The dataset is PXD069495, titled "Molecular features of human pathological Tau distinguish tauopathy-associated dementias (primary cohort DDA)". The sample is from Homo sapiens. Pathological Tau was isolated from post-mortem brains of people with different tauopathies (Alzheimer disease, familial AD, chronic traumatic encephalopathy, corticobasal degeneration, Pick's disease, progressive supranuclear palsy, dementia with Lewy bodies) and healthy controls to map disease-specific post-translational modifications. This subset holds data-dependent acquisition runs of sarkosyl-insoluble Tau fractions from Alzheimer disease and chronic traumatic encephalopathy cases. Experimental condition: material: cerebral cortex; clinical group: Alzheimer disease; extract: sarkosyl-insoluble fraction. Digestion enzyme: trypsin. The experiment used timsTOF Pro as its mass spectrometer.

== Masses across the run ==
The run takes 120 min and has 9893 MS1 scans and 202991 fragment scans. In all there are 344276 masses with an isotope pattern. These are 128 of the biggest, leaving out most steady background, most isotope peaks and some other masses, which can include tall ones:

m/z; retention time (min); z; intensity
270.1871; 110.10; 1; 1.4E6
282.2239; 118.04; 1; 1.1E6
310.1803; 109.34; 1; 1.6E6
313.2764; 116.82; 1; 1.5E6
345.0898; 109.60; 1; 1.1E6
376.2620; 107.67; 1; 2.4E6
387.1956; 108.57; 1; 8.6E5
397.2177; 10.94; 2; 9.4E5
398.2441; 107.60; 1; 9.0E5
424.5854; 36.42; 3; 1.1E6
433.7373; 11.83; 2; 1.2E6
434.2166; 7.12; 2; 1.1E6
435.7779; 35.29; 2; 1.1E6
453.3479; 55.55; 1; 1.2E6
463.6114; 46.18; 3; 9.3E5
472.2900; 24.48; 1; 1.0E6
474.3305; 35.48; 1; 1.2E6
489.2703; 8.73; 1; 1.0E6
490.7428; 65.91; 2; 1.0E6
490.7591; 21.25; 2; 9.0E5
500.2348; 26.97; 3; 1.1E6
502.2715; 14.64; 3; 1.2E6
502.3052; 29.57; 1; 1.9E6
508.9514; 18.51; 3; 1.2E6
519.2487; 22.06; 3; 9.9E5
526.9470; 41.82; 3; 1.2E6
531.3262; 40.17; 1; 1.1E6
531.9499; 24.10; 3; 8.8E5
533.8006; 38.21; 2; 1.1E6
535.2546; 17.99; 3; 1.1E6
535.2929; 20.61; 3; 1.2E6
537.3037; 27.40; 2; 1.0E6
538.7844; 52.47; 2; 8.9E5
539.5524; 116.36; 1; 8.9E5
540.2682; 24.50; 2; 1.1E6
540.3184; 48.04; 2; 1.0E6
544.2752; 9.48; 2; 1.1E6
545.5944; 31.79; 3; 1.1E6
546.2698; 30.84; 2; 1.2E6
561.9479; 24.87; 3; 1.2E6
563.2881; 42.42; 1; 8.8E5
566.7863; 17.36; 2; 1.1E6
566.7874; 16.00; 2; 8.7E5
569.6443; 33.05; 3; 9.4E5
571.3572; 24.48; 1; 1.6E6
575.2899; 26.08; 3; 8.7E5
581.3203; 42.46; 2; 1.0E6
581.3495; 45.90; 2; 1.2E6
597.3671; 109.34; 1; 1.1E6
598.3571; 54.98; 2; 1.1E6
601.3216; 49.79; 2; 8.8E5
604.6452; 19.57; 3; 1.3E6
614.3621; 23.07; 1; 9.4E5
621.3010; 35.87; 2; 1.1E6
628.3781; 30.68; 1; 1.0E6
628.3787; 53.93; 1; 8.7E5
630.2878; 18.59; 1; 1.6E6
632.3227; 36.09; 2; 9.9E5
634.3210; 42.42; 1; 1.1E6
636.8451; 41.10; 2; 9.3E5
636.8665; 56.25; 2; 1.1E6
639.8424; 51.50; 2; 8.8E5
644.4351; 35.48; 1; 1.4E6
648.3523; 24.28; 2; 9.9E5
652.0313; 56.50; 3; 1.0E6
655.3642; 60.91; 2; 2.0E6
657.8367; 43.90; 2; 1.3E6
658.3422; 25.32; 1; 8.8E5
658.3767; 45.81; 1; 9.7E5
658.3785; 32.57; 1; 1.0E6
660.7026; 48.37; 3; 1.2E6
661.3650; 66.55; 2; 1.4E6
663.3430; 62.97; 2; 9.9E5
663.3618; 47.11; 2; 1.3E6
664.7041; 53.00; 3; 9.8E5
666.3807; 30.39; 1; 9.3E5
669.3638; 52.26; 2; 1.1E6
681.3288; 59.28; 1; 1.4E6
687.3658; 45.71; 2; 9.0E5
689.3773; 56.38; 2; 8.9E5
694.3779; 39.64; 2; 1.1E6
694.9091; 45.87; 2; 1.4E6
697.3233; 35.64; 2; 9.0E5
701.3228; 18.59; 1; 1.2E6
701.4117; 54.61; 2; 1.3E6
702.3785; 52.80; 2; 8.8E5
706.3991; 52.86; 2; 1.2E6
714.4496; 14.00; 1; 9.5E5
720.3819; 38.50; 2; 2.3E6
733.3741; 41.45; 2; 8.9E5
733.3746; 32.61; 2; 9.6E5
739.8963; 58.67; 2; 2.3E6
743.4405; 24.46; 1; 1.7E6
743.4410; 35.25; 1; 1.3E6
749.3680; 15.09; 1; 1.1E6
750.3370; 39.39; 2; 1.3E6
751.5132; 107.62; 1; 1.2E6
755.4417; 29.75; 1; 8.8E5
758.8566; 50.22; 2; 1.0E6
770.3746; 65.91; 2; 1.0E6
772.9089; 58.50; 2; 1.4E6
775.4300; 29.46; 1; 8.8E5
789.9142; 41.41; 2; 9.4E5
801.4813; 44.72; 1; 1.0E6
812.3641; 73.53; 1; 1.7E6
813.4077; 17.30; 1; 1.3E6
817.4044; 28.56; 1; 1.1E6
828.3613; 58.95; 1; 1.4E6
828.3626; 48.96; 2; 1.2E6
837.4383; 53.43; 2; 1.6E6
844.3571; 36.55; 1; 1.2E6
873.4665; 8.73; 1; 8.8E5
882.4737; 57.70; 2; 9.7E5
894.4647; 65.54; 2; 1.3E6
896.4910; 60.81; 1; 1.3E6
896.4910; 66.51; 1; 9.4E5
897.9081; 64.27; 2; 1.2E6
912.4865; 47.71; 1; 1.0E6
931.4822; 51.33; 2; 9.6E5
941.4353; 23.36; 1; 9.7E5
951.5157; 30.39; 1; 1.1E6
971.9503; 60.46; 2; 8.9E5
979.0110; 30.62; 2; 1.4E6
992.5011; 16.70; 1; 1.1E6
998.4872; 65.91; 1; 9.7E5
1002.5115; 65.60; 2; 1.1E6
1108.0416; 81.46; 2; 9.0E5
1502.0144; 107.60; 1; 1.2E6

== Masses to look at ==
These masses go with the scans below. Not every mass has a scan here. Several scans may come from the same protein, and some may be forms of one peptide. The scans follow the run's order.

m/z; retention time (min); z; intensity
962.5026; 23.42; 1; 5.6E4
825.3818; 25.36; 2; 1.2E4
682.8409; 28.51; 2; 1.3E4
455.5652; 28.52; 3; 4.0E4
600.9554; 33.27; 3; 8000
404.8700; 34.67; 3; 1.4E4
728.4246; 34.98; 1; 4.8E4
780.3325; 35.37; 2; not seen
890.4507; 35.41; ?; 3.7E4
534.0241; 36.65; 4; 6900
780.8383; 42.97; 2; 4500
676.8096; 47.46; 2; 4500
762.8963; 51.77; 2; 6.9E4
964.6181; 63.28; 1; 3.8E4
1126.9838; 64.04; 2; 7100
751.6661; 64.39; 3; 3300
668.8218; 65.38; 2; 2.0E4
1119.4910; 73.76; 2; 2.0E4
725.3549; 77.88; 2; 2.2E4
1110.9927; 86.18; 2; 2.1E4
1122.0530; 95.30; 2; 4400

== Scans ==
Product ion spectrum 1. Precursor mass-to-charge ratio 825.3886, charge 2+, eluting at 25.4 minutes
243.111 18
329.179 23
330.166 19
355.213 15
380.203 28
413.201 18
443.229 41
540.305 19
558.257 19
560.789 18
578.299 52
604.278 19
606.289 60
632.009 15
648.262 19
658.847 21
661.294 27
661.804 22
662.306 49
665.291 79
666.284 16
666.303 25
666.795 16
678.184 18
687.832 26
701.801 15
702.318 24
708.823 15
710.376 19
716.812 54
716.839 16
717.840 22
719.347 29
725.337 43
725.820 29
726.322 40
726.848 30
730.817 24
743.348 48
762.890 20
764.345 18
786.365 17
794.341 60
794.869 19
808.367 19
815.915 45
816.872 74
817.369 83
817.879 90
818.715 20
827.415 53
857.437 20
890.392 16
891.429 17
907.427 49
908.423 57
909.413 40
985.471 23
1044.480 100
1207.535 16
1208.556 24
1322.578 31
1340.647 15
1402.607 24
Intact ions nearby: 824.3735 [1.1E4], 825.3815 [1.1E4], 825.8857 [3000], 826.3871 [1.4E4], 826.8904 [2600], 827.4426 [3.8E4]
Ranked matches:
- SIQNYHLEC(+71.04)NETK - near certain, 99%
Peak assignments:
243.111: internal QN
329.179: b3
443.229: b4
604.278: y9 2+
606.289: b5
648.262: y5-NH3
661.294: y10 2+
665.291: y5
701.801: b11 2+
716.812: y11-NH3 2+
725.337: y11 2+
726.322: b6-NH3
743.348: b6
794.341: y6
816.872: p-NH3 2+
817.369: p-NH3 2+ iso1
890.392: y7-NH3
907.427: y7
985.471: b8
1044.480: y8
1207.535: y9
1402.607: b11

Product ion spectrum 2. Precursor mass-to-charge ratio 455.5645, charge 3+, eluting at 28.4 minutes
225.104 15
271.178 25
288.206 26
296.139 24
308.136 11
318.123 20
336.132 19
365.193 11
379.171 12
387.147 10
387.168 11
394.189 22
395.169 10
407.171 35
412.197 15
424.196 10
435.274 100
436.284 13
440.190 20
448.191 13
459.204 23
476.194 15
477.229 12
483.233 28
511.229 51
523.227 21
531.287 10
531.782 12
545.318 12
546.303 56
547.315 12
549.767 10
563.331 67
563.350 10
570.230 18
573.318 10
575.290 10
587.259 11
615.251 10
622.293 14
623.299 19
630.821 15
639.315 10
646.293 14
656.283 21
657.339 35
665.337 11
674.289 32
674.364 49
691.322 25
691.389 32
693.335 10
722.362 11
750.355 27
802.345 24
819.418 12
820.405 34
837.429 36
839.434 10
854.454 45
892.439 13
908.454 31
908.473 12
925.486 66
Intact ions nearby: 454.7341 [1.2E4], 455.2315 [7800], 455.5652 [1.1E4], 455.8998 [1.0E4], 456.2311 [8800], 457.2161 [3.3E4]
Ranked matches:
- SQSHAYQQFLR - near certain, 99%
Peak assignments:
271.178: y2-NH3
288.206: y2
412.197: a4
424.196: internal QSHA
435.274: y3
440.190: b4
483.233: a5
511.229: b5
531.782: y8 2+
545.318: y4-H2O
546.303: y4-NH3
563.331: y4
575.290: y9 2+
587.259: b10-NH3 2+
630.821: y10-NH3 2+
639.315: y10 2+
646.293: a6
656.283: b6-H2O
674.289: b6
674.364: y5-NH3
691.389: y5
802.345: b7
837.429: y6-NH3
854.454: y6
908.454: y7-NH3
925.486: y7

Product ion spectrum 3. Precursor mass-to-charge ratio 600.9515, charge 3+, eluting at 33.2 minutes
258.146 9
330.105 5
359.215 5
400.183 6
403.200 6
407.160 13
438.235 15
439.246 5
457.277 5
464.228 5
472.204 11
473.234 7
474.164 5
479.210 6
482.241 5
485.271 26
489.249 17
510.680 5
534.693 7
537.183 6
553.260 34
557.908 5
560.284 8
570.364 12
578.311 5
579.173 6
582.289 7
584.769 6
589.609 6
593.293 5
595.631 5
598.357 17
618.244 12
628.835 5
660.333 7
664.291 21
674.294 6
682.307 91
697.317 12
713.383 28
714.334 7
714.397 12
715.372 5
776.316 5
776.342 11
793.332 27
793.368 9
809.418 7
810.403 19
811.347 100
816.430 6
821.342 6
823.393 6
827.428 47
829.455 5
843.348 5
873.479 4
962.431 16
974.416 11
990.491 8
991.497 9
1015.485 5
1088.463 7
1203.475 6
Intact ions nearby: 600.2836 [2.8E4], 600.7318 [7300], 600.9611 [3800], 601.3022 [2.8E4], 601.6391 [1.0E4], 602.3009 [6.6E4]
Ranked matches:
- IKNEIDNYEEDYQK - near certain, 99%
Peak assignments:
258.146: y2-NH3
438.235: y3
457.277: a4
472.204: internal NEID
485.271: b4
537.183: internal YEED
553.260: y4
570.364: a5
598.357: b5
664.291: y5-H2O
682.307: y5
713.383: b6
793.332: y6-H2O
809.418: b7-H2O
810.403: b7-NH3
811.347: y6
827.428: b7
974.416: y7
990.491: b8
991.497: b8 iso1
1088.463: y8
1203.475: y9

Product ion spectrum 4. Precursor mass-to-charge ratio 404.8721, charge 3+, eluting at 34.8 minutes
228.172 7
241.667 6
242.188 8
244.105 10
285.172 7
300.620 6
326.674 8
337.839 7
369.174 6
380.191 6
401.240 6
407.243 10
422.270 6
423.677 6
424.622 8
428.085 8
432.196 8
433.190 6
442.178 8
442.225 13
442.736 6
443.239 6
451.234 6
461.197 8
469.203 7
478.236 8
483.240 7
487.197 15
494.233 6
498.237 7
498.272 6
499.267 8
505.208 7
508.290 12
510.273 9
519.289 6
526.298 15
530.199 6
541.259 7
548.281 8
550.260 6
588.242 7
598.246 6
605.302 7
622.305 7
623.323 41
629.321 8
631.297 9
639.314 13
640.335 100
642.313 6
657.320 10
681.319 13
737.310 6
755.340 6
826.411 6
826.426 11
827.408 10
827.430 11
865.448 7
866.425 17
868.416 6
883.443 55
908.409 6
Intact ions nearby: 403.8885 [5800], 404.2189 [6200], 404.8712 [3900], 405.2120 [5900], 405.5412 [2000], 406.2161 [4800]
Ranked matches:
- LDTGWNELHK - near certain, 99%
Peak assignments:
369.174: b4-H2O
380.191: internal ELH
442.225: y7 2+
487.197: internal GWNE
494.233: internal NELH
508.290: y4-H2O
526.298: y4
541.259: y9-H2O 2+
550.260: y9 2+
623.323: y5-NH3
640.335: y5
826.426: y6
827.430: y6 iso1
866.425: y7-NH3
883.443: y7

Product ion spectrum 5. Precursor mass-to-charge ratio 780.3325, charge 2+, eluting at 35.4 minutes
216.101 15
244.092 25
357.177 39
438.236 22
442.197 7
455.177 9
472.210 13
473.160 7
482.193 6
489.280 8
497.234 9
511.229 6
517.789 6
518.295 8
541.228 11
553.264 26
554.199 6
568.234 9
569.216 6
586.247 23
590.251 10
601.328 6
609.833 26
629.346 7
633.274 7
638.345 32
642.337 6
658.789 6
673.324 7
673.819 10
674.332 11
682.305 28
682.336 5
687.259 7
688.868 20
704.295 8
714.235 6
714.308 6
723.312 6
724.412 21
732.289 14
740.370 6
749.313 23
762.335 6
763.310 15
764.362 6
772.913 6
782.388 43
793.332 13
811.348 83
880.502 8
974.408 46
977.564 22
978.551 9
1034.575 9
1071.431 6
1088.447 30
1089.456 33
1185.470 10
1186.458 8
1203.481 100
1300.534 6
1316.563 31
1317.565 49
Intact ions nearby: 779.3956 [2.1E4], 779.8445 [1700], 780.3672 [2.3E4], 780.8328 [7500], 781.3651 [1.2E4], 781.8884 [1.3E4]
Compared with scan 3, this peptide measures about 241.18 Da lighter. Shared peaks include that scan's y3, y4, y5, y6, y7, y8 and y9. Shifted by that mass: that scan's b4 to 244.092 (b2 here), b5 to 357.177 (b3 here), b6 to 472.210 (b4 here), b7 to 586.247 (b5 here), b8 to 749.313 (b6 here).
Ranked matches:
- NEIDNYEEDYQK - near certain, 99%
Peak assignments:
216.101: a2
244.092: b2
357.177: b3
438.236: y3
455.177: b4-NH3
472.210: b4
553.264: y4
568.234: b5-H2O
569.216: b5-NH3
586.247: b5
658.789: y10 2+
682.305: y5
714.308: y11-H2O 2+
723.312: y11 2+
732.289: b6-NH3
749.313: b6
793.332: y6-H2O
811.348: y6
974.408: y7
1071.431: y8-NH3
1088.447: y8
1089.456: y8 iso1
1185.470: y9-H2O
1186.458: y9-NH3
1203.481: y9
1316.563: y10
1317.565: y10 iso1

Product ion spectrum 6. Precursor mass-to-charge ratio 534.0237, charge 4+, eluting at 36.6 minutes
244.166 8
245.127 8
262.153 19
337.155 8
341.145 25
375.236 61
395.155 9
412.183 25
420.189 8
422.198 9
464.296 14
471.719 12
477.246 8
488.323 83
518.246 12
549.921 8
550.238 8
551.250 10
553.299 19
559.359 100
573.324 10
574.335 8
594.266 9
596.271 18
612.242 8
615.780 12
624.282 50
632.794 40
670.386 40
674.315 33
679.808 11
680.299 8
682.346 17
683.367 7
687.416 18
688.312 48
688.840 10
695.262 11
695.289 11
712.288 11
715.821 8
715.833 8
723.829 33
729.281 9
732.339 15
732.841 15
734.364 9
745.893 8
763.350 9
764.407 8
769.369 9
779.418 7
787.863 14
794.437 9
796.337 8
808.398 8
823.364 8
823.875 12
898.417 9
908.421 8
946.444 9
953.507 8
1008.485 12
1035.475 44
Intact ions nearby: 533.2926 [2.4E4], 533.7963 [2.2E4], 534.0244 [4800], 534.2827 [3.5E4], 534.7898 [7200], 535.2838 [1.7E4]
Ranked matches:
- (-18.01)-EAEKLESEHPDQAQAILSR - likely, 70%
Peak assignments:
245.127: y2-NH3
262.153: y2
341.145: internal PDQ
375.236: y3
412.183: internal PDQA
422.198: b4-H2O
488.323: y4
518.246: b9 2+
553.299: b5
559.359: y5
624.282: b11 2+
670.386: y6-NH3
679.808: b12-NH3 2+
682.346: b6
687.416: y6
688.312: b12 2+
723.829: b13 2+
769.369: b7
787.863: b14 2+
898.417: b8
1035.475: b9

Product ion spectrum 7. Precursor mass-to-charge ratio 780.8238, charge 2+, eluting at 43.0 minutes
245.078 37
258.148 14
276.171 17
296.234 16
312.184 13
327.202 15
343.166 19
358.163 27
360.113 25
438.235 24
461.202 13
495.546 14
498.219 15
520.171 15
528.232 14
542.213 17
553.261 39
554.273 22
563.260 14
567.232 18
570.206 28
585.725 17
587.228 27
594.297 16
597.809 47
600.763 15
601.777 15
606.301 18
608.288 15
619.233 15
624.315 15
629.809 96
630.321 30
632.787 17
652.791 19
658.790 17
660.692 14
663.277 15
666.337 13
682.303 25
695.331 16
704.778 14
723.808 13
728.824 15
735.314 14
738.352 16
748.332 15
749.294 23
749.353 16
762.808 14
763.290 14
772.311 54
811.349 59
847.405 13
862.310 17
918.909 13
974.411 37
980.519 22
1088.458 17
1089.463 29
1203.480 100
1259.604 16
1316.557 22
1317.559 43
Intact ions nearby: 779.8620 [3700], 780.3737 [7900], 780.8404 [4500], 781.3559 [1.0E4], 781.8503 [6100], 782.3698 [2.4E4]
Relative to scan 5, the neutral mass is about 0.98 Da heavier. The peaks in common include scan 5's y4, y5, y6, y7, y8, y9, y10 and y10 2+. Moved by the same mass: scan 5's b2 to 245.078, b3 to 358.163, b5 to 587.228.
Ranked matches:
- N(+0.98)EIDNYEEDYQK - very likely, 95%
Peak assignments:
245.078: b2
258.148: y2-NH3
358.163: b3
438.235: y3
553.261: y4
570.206: b5-NH3
587.228: b5
658.790: y10 2+
682.303: y5
772.311: p-NH3 2+
811.349: y6
862.310: b7-NH3
974.411: y7
1088.458: y8
1203.480: y9
1316.557: y10

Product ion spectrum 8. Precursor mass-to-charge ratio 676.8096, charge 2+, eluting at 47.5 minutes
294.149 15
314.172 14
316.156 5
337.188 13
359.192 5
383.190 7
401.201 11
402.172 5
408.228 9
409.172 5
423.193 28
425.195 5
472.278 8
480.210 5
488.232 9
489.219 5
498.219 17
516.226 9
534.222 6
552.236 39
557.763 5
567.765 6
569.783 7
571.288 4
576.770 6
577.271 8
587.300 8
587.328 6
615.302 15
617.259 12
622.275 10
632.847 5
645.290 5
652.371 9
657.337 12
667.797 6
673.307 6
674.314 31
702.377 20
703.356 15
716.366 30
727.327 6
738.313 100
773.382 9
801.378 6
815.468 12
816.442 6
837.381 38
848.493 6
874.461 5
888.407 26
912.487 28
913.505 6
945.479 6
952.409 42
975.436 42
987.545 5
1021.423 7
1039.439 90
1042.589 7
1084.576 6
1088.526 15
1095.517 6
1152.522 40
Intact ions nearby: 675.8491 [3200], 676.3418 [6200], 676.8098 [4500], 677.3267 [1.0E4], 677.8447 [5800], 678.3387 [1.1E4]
Ranked matches:
- AEISDVWEEM(+15.99)K - near certain, 99%
Peak assignments:
294.149: y2
314.172: b3
359.192: y3-CH4SO
383.190: b4-H2O
401.201: b4
423.193: y3
488.232: a5
498.219: b5-H2O
516.226: b5
534.222: y4-H2O
552.236: y4
567.765: y9-H2O 2+
576.770: y9 2+
587.300: a6
615.302: b6
667.797: p-H2O 2+
674.314: y5-CH4SO
738.313: y5
773.382: a7
801.378: b7
837.381: y6
888.407: y7-CH4SO
952.409: y7
975.436: y8-CH4SO
1021.423: y8-H2O
1039.439: y8
1088.526: y9-CH4SO
1152.522: y9

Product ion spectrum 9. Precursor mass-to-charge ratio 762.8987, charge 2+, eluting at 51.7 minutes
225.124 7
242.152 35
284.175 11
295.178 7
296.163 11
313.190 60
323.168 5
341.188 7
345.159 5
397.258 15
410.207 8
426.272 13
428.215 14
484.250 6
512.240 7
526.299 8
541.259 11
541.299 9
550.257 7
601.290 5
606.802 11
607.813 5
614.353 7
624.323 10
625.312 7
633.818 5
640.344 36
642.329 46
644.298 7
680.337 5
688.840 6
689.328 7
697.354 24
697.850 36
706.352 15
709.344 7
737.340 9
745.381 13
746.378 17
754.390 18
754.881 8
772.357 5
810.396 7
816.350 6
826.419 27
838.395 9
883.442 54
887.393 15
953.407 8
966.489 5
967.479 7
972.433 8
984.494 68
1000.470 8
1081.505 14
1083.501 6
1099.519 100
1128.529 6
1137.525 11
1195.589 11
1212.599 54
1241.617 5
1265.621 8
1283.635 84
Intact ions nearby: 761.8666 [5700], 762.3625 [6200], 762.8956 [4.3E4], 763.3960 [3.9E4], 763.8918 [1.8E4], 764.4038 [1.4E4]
Against scan 4, the neutral mass is about 312.19 Da heavier. Shared peaks include scan 4's y4, y5, y6, y7 and y9 2+.
Ranked matches:
- LQALDTGWNELHK - near certain, 99%
Peak assignments:
225.124: b2-NH3
242.152: b2
284.175: y2
295.178: b3-H2O
296.163: b3-NH3
313.190: b3
345.159: internal TGW
397.258: y3
426.272: b4
428.215: internal QALD
526.299: y4
541.259: y9-H2O 2+
541.299: b5
550.257: y9 2+
606.802: y10 2+
624.323: b6-H2O
625.312: b6-NH3
633.818: y11-NH3 2+
640.344: y5
642.329: y11 2+
697.354: y12-H2O 2+
697.850: y12-NH3 2+
706.352: y12 2+
754.390: p-NH3 2+
826.419: y6
883.442: y7
966.489: y8-H2O
967.479: y8-NH3
984.494: y8
1081.505: y9-H2O
1099.519: y9
1128.529: b10
1195.589: y10-NH3
1212.599: y10
1241.617: b11
1265.621: y11-H2O
1283.635: y11

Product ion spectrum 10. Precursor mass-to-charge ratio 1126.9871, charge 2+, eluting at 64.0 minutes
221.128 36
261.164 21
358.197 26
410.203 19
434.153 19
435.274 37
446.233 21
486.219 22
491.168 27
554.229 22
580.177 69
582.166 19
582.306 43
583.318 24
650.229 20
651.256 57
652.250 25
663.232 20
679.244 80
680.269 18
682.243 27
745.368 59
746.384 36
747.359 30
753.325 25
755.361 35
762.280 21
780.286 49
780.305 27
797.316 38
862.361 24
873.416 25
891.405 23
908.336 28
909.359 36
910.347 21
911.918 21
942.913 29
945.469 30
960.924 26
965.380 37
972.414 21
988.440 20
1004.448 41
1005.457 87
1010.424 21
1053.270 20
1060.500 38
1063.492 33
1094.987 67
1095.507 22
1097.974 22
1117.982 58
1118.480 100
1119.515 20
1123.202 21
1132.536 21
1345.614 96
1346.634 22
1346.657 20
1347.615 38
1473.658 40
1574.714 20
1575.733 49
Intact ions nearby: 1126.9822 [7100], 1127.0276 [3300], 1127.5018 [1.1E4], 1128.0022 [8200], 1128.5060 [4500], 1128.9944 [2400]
Ranked matches:
- DMGEM(+15.99)VTQGQTDAQYM(+15.99)FLR - likely, 70%
- DM(+15.99)GEMVTQGQTDAQYM(+15.99)FLR - long shot, 25%
Peak assignments (first sequence):
435.274: y3
580.177: b5
582.306: y4
679.244: b6
745.368: y5
762.280: b7-H2O
780.286: b7
873.416: y6
908.336: b8
965.380: b9
1094.987: p-CH4SO 2+
1117.982: p-H2O 2+
1118.480: p-NH3 2+
1345.614: y11
1473.658: y12
1574.714: y13

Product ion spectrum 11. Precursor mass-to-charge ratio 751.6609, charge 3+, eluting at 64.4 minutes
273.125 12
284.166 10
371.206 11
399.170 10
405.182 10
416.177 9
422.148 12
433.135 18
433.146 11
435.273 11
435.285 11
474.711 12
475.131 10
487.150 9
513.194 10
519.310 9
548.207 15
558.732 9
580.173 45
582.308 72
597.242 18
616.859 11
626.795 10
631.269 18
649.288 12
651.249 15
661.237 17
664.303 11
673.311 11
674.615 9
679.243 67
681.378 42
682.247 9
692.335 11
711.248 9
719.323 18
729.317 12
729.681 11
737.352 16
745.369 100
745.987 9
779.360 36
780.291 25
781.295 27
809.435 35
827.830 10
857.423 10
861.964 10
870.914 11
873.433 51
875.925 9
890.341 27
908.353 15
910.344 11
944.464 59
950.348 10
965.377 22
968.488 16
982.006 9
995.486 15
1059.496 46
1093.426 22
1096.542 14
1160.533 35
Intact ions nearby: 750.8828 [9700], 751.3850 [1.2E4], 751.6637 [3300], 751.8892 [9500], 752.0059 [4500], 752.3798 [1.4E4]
Ranked matches:
- DMGEM(+15.99)VTQGQTDAQYM(+15.99)FLR - very likely, 90%
- DM(+15.99)GEMVTQGQTDAQYM(+15.99)FLR - long shot, 10%
Peak assignments (first sequence):
416.177: internal QTDA
433.135: b4
435.273: y3
580.173: b5
582.308: y4
651.249: a6
661.237: b6-H2O
664.303: y11-H2O 2+
673.311: y11 2+
679.243: b6
737.352: y12 2+
745.369: y5
745.987: p-NH3 3+
779.360: y13-NH3 2+
780.291: b7
809.435: y6-CH4SO
873.433: y6
890.341: b8-H2O
908.353: b8
944.464: y7
965.377: b9
1059.496: y8
1093.426: b10
1096.542: y9-CH4SO
1160.533: y9

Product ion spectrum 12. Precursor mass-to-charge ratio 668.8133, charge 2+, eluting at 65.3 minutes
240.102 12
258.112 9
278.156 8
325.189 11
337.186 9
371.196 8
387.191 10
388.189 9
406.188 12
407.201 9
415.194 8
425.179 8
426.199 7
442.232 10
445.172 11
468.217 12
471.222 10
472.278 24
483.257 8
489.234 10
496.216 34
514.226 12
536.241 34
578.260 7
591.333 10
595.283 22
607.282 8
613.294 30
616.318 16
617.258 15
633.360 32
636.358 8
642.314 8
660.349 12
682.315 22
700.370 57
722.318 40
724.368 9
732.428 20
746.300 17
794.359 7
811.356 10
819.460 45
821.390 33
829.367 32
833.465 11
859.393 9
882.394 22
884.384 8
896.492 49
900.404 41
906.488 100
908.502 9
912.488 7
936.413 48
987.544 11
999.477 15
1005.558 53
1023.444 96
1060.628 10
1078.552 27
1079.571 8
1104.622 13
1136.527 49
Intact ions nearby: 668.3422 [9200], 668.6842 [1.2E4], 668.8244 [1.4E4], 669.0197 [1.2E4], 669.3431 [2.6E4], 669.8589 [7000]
Relative to scan 8, this peptide measures about 15.99 Da lighter. Shifted by that mass: scan 8's y2 to 278.156, y3 to 407.201, y4 to 536.241, y5 to 722.318, y6 to 821.390.
Ranked matches:
- AEISDVWEEMK - near certain, 99%
Peak assignments:
278.156: y2
407.201: y3
445.172: internal WEE
536.241: y4
722.318: y5
821.390: y6
936.413: y7
1023.444: y8
1136.527: y9

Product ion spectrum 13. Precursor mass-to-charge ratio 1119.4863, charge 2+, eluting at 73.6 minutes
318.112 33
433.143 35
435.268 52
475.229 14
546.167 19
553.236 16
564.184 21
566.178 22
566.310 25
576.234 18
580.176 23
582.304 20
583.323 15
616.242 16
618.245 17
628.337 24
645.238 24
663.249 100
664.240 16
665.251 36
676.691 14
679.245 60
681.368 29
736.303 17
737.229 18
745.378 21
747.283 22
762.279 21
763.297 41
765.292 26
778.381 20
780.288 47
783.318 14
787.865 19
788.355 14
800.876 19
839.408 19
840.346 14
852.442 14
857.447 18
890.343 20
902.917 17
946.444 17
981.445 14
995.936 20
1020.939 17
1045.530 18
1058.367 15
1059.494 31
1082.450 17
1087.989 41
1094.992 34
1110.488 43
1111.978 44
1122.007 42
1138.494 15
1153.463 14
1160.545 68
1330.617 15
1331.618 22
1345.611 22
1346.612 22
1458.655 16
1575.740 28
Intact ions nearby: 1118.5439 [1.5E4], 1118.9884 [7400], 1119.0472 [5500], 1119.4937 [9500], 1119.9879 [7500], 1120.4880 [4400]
Compared with scan 11, this peptide measures about 15.00 Da lighter. The peaks in common include scan 11's b4, y3, y4, y5, y8 and y9.
Ranked matches:
- DMGEMVTQGQ(+0.98)TDAQYM(+15.99)FLR - toss-up, 55%
- DMGEMVTQ(+0.98)GQTDAQYM(+15.99)FLR - long shot, 30%
- DMGEMVTQGQTDAQYM(+15.99)FLR isolated at M+1 - long shot, 5%
Peak assignments (first sequence):
318.112: internal MGE
433.143: b4
435.268: y3
546.167: b5-H2O
564.184: b5
582.304: y4
645.238: b6-H2O
663.249: b6
745.378: y5
788.355: y13 2+
1059.494: y8
1110.488: p-H2O 2+
1160.545: y9
1346.612: y11
1575.740: y13

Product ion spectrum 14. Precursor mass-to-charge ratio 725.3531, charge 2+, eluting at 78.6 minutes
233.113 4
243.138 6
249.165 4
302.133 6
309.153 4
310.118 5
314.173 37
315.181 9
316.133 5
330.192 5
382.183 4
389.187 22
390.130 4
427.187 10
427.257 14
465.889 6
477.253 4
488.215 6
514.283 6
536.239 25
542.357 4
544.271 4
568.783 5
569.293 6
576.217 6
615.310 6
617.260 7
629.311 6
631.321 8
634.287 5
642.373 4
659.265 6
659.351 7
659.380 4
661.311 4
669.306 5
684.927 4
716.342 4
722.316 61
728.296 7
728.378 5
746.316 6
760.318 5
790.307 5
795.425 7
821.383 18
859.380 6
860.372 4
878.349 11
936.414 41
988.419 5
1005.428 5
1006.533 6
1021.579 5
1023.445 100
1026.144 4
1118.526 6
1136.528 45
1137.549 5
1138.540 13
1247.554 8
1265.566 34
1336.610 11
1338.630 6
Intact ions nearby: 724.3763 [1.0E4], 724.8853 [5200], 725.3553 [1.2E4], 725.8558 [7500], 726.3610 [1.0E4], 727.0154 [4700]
Against scan 12, this peptide measures about 113.08 Da heavier. Shared peaks include that scan's y4, y5, y6, y7, y8 and y9.
Ranked matches:
- LAEISDVWEEMK - near certain, 99%
Peak assignments:
302.133: internal SDV
314.173: b3
389.187: y3-H2O
390.130: internal EEM
427.257: b4
488.215: internal SDVW
514.283: b5
536.239: y4
629.311: b6
716.342: p-H2O 2+
722.316: y5
728.378: b7
821.383: y6
936.414: y7
1005.428: y8-H2O
1023.445: y8
1118.526: y9-H2O
1136.528: y9
1247.554: y10-H2O
1265.566: y10
1336.610: y11

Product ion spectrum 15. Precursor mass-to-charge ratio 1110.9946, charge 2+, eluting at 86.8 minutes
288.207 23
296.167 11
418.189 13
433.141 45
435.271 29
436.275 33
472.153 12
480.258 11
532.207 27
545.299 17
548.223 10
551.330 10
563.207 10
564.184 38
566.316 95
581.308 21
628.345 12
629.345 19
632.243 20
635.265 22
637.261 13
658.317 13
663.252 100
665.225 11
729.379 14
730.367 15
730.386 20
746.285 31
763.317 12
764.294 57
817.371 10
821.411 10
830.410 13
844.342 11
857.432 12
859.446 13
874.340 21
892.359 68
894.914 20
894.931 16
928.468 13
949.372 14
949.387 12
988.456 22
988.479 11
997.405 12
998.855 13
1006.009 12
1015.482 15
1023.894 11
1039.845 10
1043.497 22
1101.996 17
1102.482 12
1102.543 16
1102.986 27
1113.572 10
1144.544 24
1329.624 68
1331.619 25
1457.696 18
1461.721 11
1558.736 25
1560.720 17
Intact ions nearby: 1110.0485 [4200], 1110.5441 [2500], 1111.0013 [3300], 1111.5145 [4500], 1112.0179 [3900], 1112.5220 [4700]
Ranked matches:
- DMGEMVTQGQTDAQYMFLR - near certain, 99%
Peak assignments:
288.207: y2
433.141: b4
435.271: y3
564.184: b5
566.316: y4
663.252: b6
729.379: y5
746.285: b7-H2O
764.294: b7
857.432: y6
874.340: b8-H2O
892.359: b8
894.931: y15 2+
928.468: y7
949.372: b9
1043.497: y8
1101.996: p-H2O 2+
1102.482: p-NH3 2+
1102.986: p-NH3 2+ iso1
1144.544: y9
1329.624: y11
1457.696: y12
1558.736: y13

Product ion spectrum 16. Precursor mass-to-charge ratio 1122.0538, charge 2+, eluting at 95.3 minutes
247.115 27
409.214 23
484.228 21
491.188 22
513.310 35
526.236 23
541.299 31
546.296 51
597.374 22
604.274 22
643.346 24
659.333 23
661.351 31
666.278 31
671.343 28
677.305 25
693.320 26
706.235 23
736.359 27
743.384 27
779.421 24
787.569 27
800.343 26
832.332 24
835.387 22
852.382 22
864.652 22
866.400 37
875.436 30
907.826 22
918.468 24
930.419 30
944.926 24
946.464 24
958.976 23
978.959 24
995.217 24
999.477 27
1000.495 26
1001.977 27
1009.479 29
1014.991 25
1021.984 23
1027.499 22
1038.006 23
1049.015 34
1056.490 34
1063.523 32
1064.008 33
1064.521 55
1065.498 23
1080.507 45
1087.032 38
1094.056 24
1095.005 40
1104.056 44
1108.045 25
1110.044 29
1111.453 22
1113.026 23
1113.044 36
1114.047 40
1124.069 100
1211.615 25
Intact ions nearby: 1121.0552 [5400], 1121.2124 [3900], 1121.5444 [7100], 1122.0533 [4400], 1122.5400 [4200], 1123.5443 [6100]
Ranked matches:
- LQALDTGWNELHKMWENR isolated at M+2 - long shot, 30%
Peak assignments:
541.299: b5
604.274: y4
999.477: b9
1000.495: y7
1064.521: y17 2+

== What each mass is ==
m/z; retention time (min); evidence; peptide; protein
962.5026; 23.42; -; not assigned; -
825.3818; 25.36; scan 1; SIQNYHLEC(+71.04)NETK; SPTBN1
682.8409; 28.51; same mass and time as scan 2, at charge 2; SQSHAYQQFLR; SPTBN1
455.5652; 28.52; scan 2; SQSHAYQQFLR; SPTBN1
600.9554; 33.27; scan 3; IKNEIDNYEEDYQK; SPTBN1
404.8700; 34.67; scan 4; LDTGWNELHK; SPTBN1
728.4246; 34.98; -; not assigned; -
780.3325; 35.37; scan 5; NEIDNYEEDYQK; SPTBN1
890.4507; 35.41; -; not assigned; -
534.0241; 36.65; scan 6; (-18.01)-EAEKLESEHPDQAQAILSR (uncertain); SPTBN1, if the peptide is right
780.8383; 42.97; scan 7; N(+0.98)EIDNYEEDYQK; SPTBN1
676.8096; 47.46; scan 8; AEISDVWEEM(+15.99)K; SPTBN1
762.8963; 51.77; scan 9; LQALDTGWNELHK; SPTBN1
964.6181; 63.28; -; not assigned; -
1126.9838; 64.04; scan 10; DMGEM(+15.99)VTQGQTDAQYM(+15.99)FLR (site uncertain); SPTBN1
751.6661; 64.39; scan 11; DMGEM(+15.99)VTQGQTDAQYM(+15.99)FLR (site uncertain); SPTBN1
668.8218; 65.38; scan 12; AEISDVWEEMK; SPTBN1
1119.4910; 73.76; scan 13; DMGEMVTQGQ(+0.98)TDAQYM(+15.99)FLR (modification uncertain); SPTBN1
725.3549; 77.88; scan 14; LAEISDVWEEMK; SPTBN1
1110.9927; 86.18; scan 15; DMGEMVTQGQTDAQYMFLR; SPTBN1
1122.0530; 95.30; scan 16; LQALDTGWNELHKMWENR isolated at M+2 (only a guess); SPTBN1, if the peptide is right

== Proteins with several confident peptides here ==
- Scans 1, 2, 3, 4, 5, 7, 8, 9, 10, 11, 12, 13, 14 and 15: 9 peptides of Spectrin beta chain, non-erythrocytic 1 (SPTBN1, Q01082). These scans cover residues 956-968, 1037-1048, 1107-1120, 1123-1141, 1144-1156 and 1166-1176 of its 2364 residues. Scans 6 and 16 may belong here too.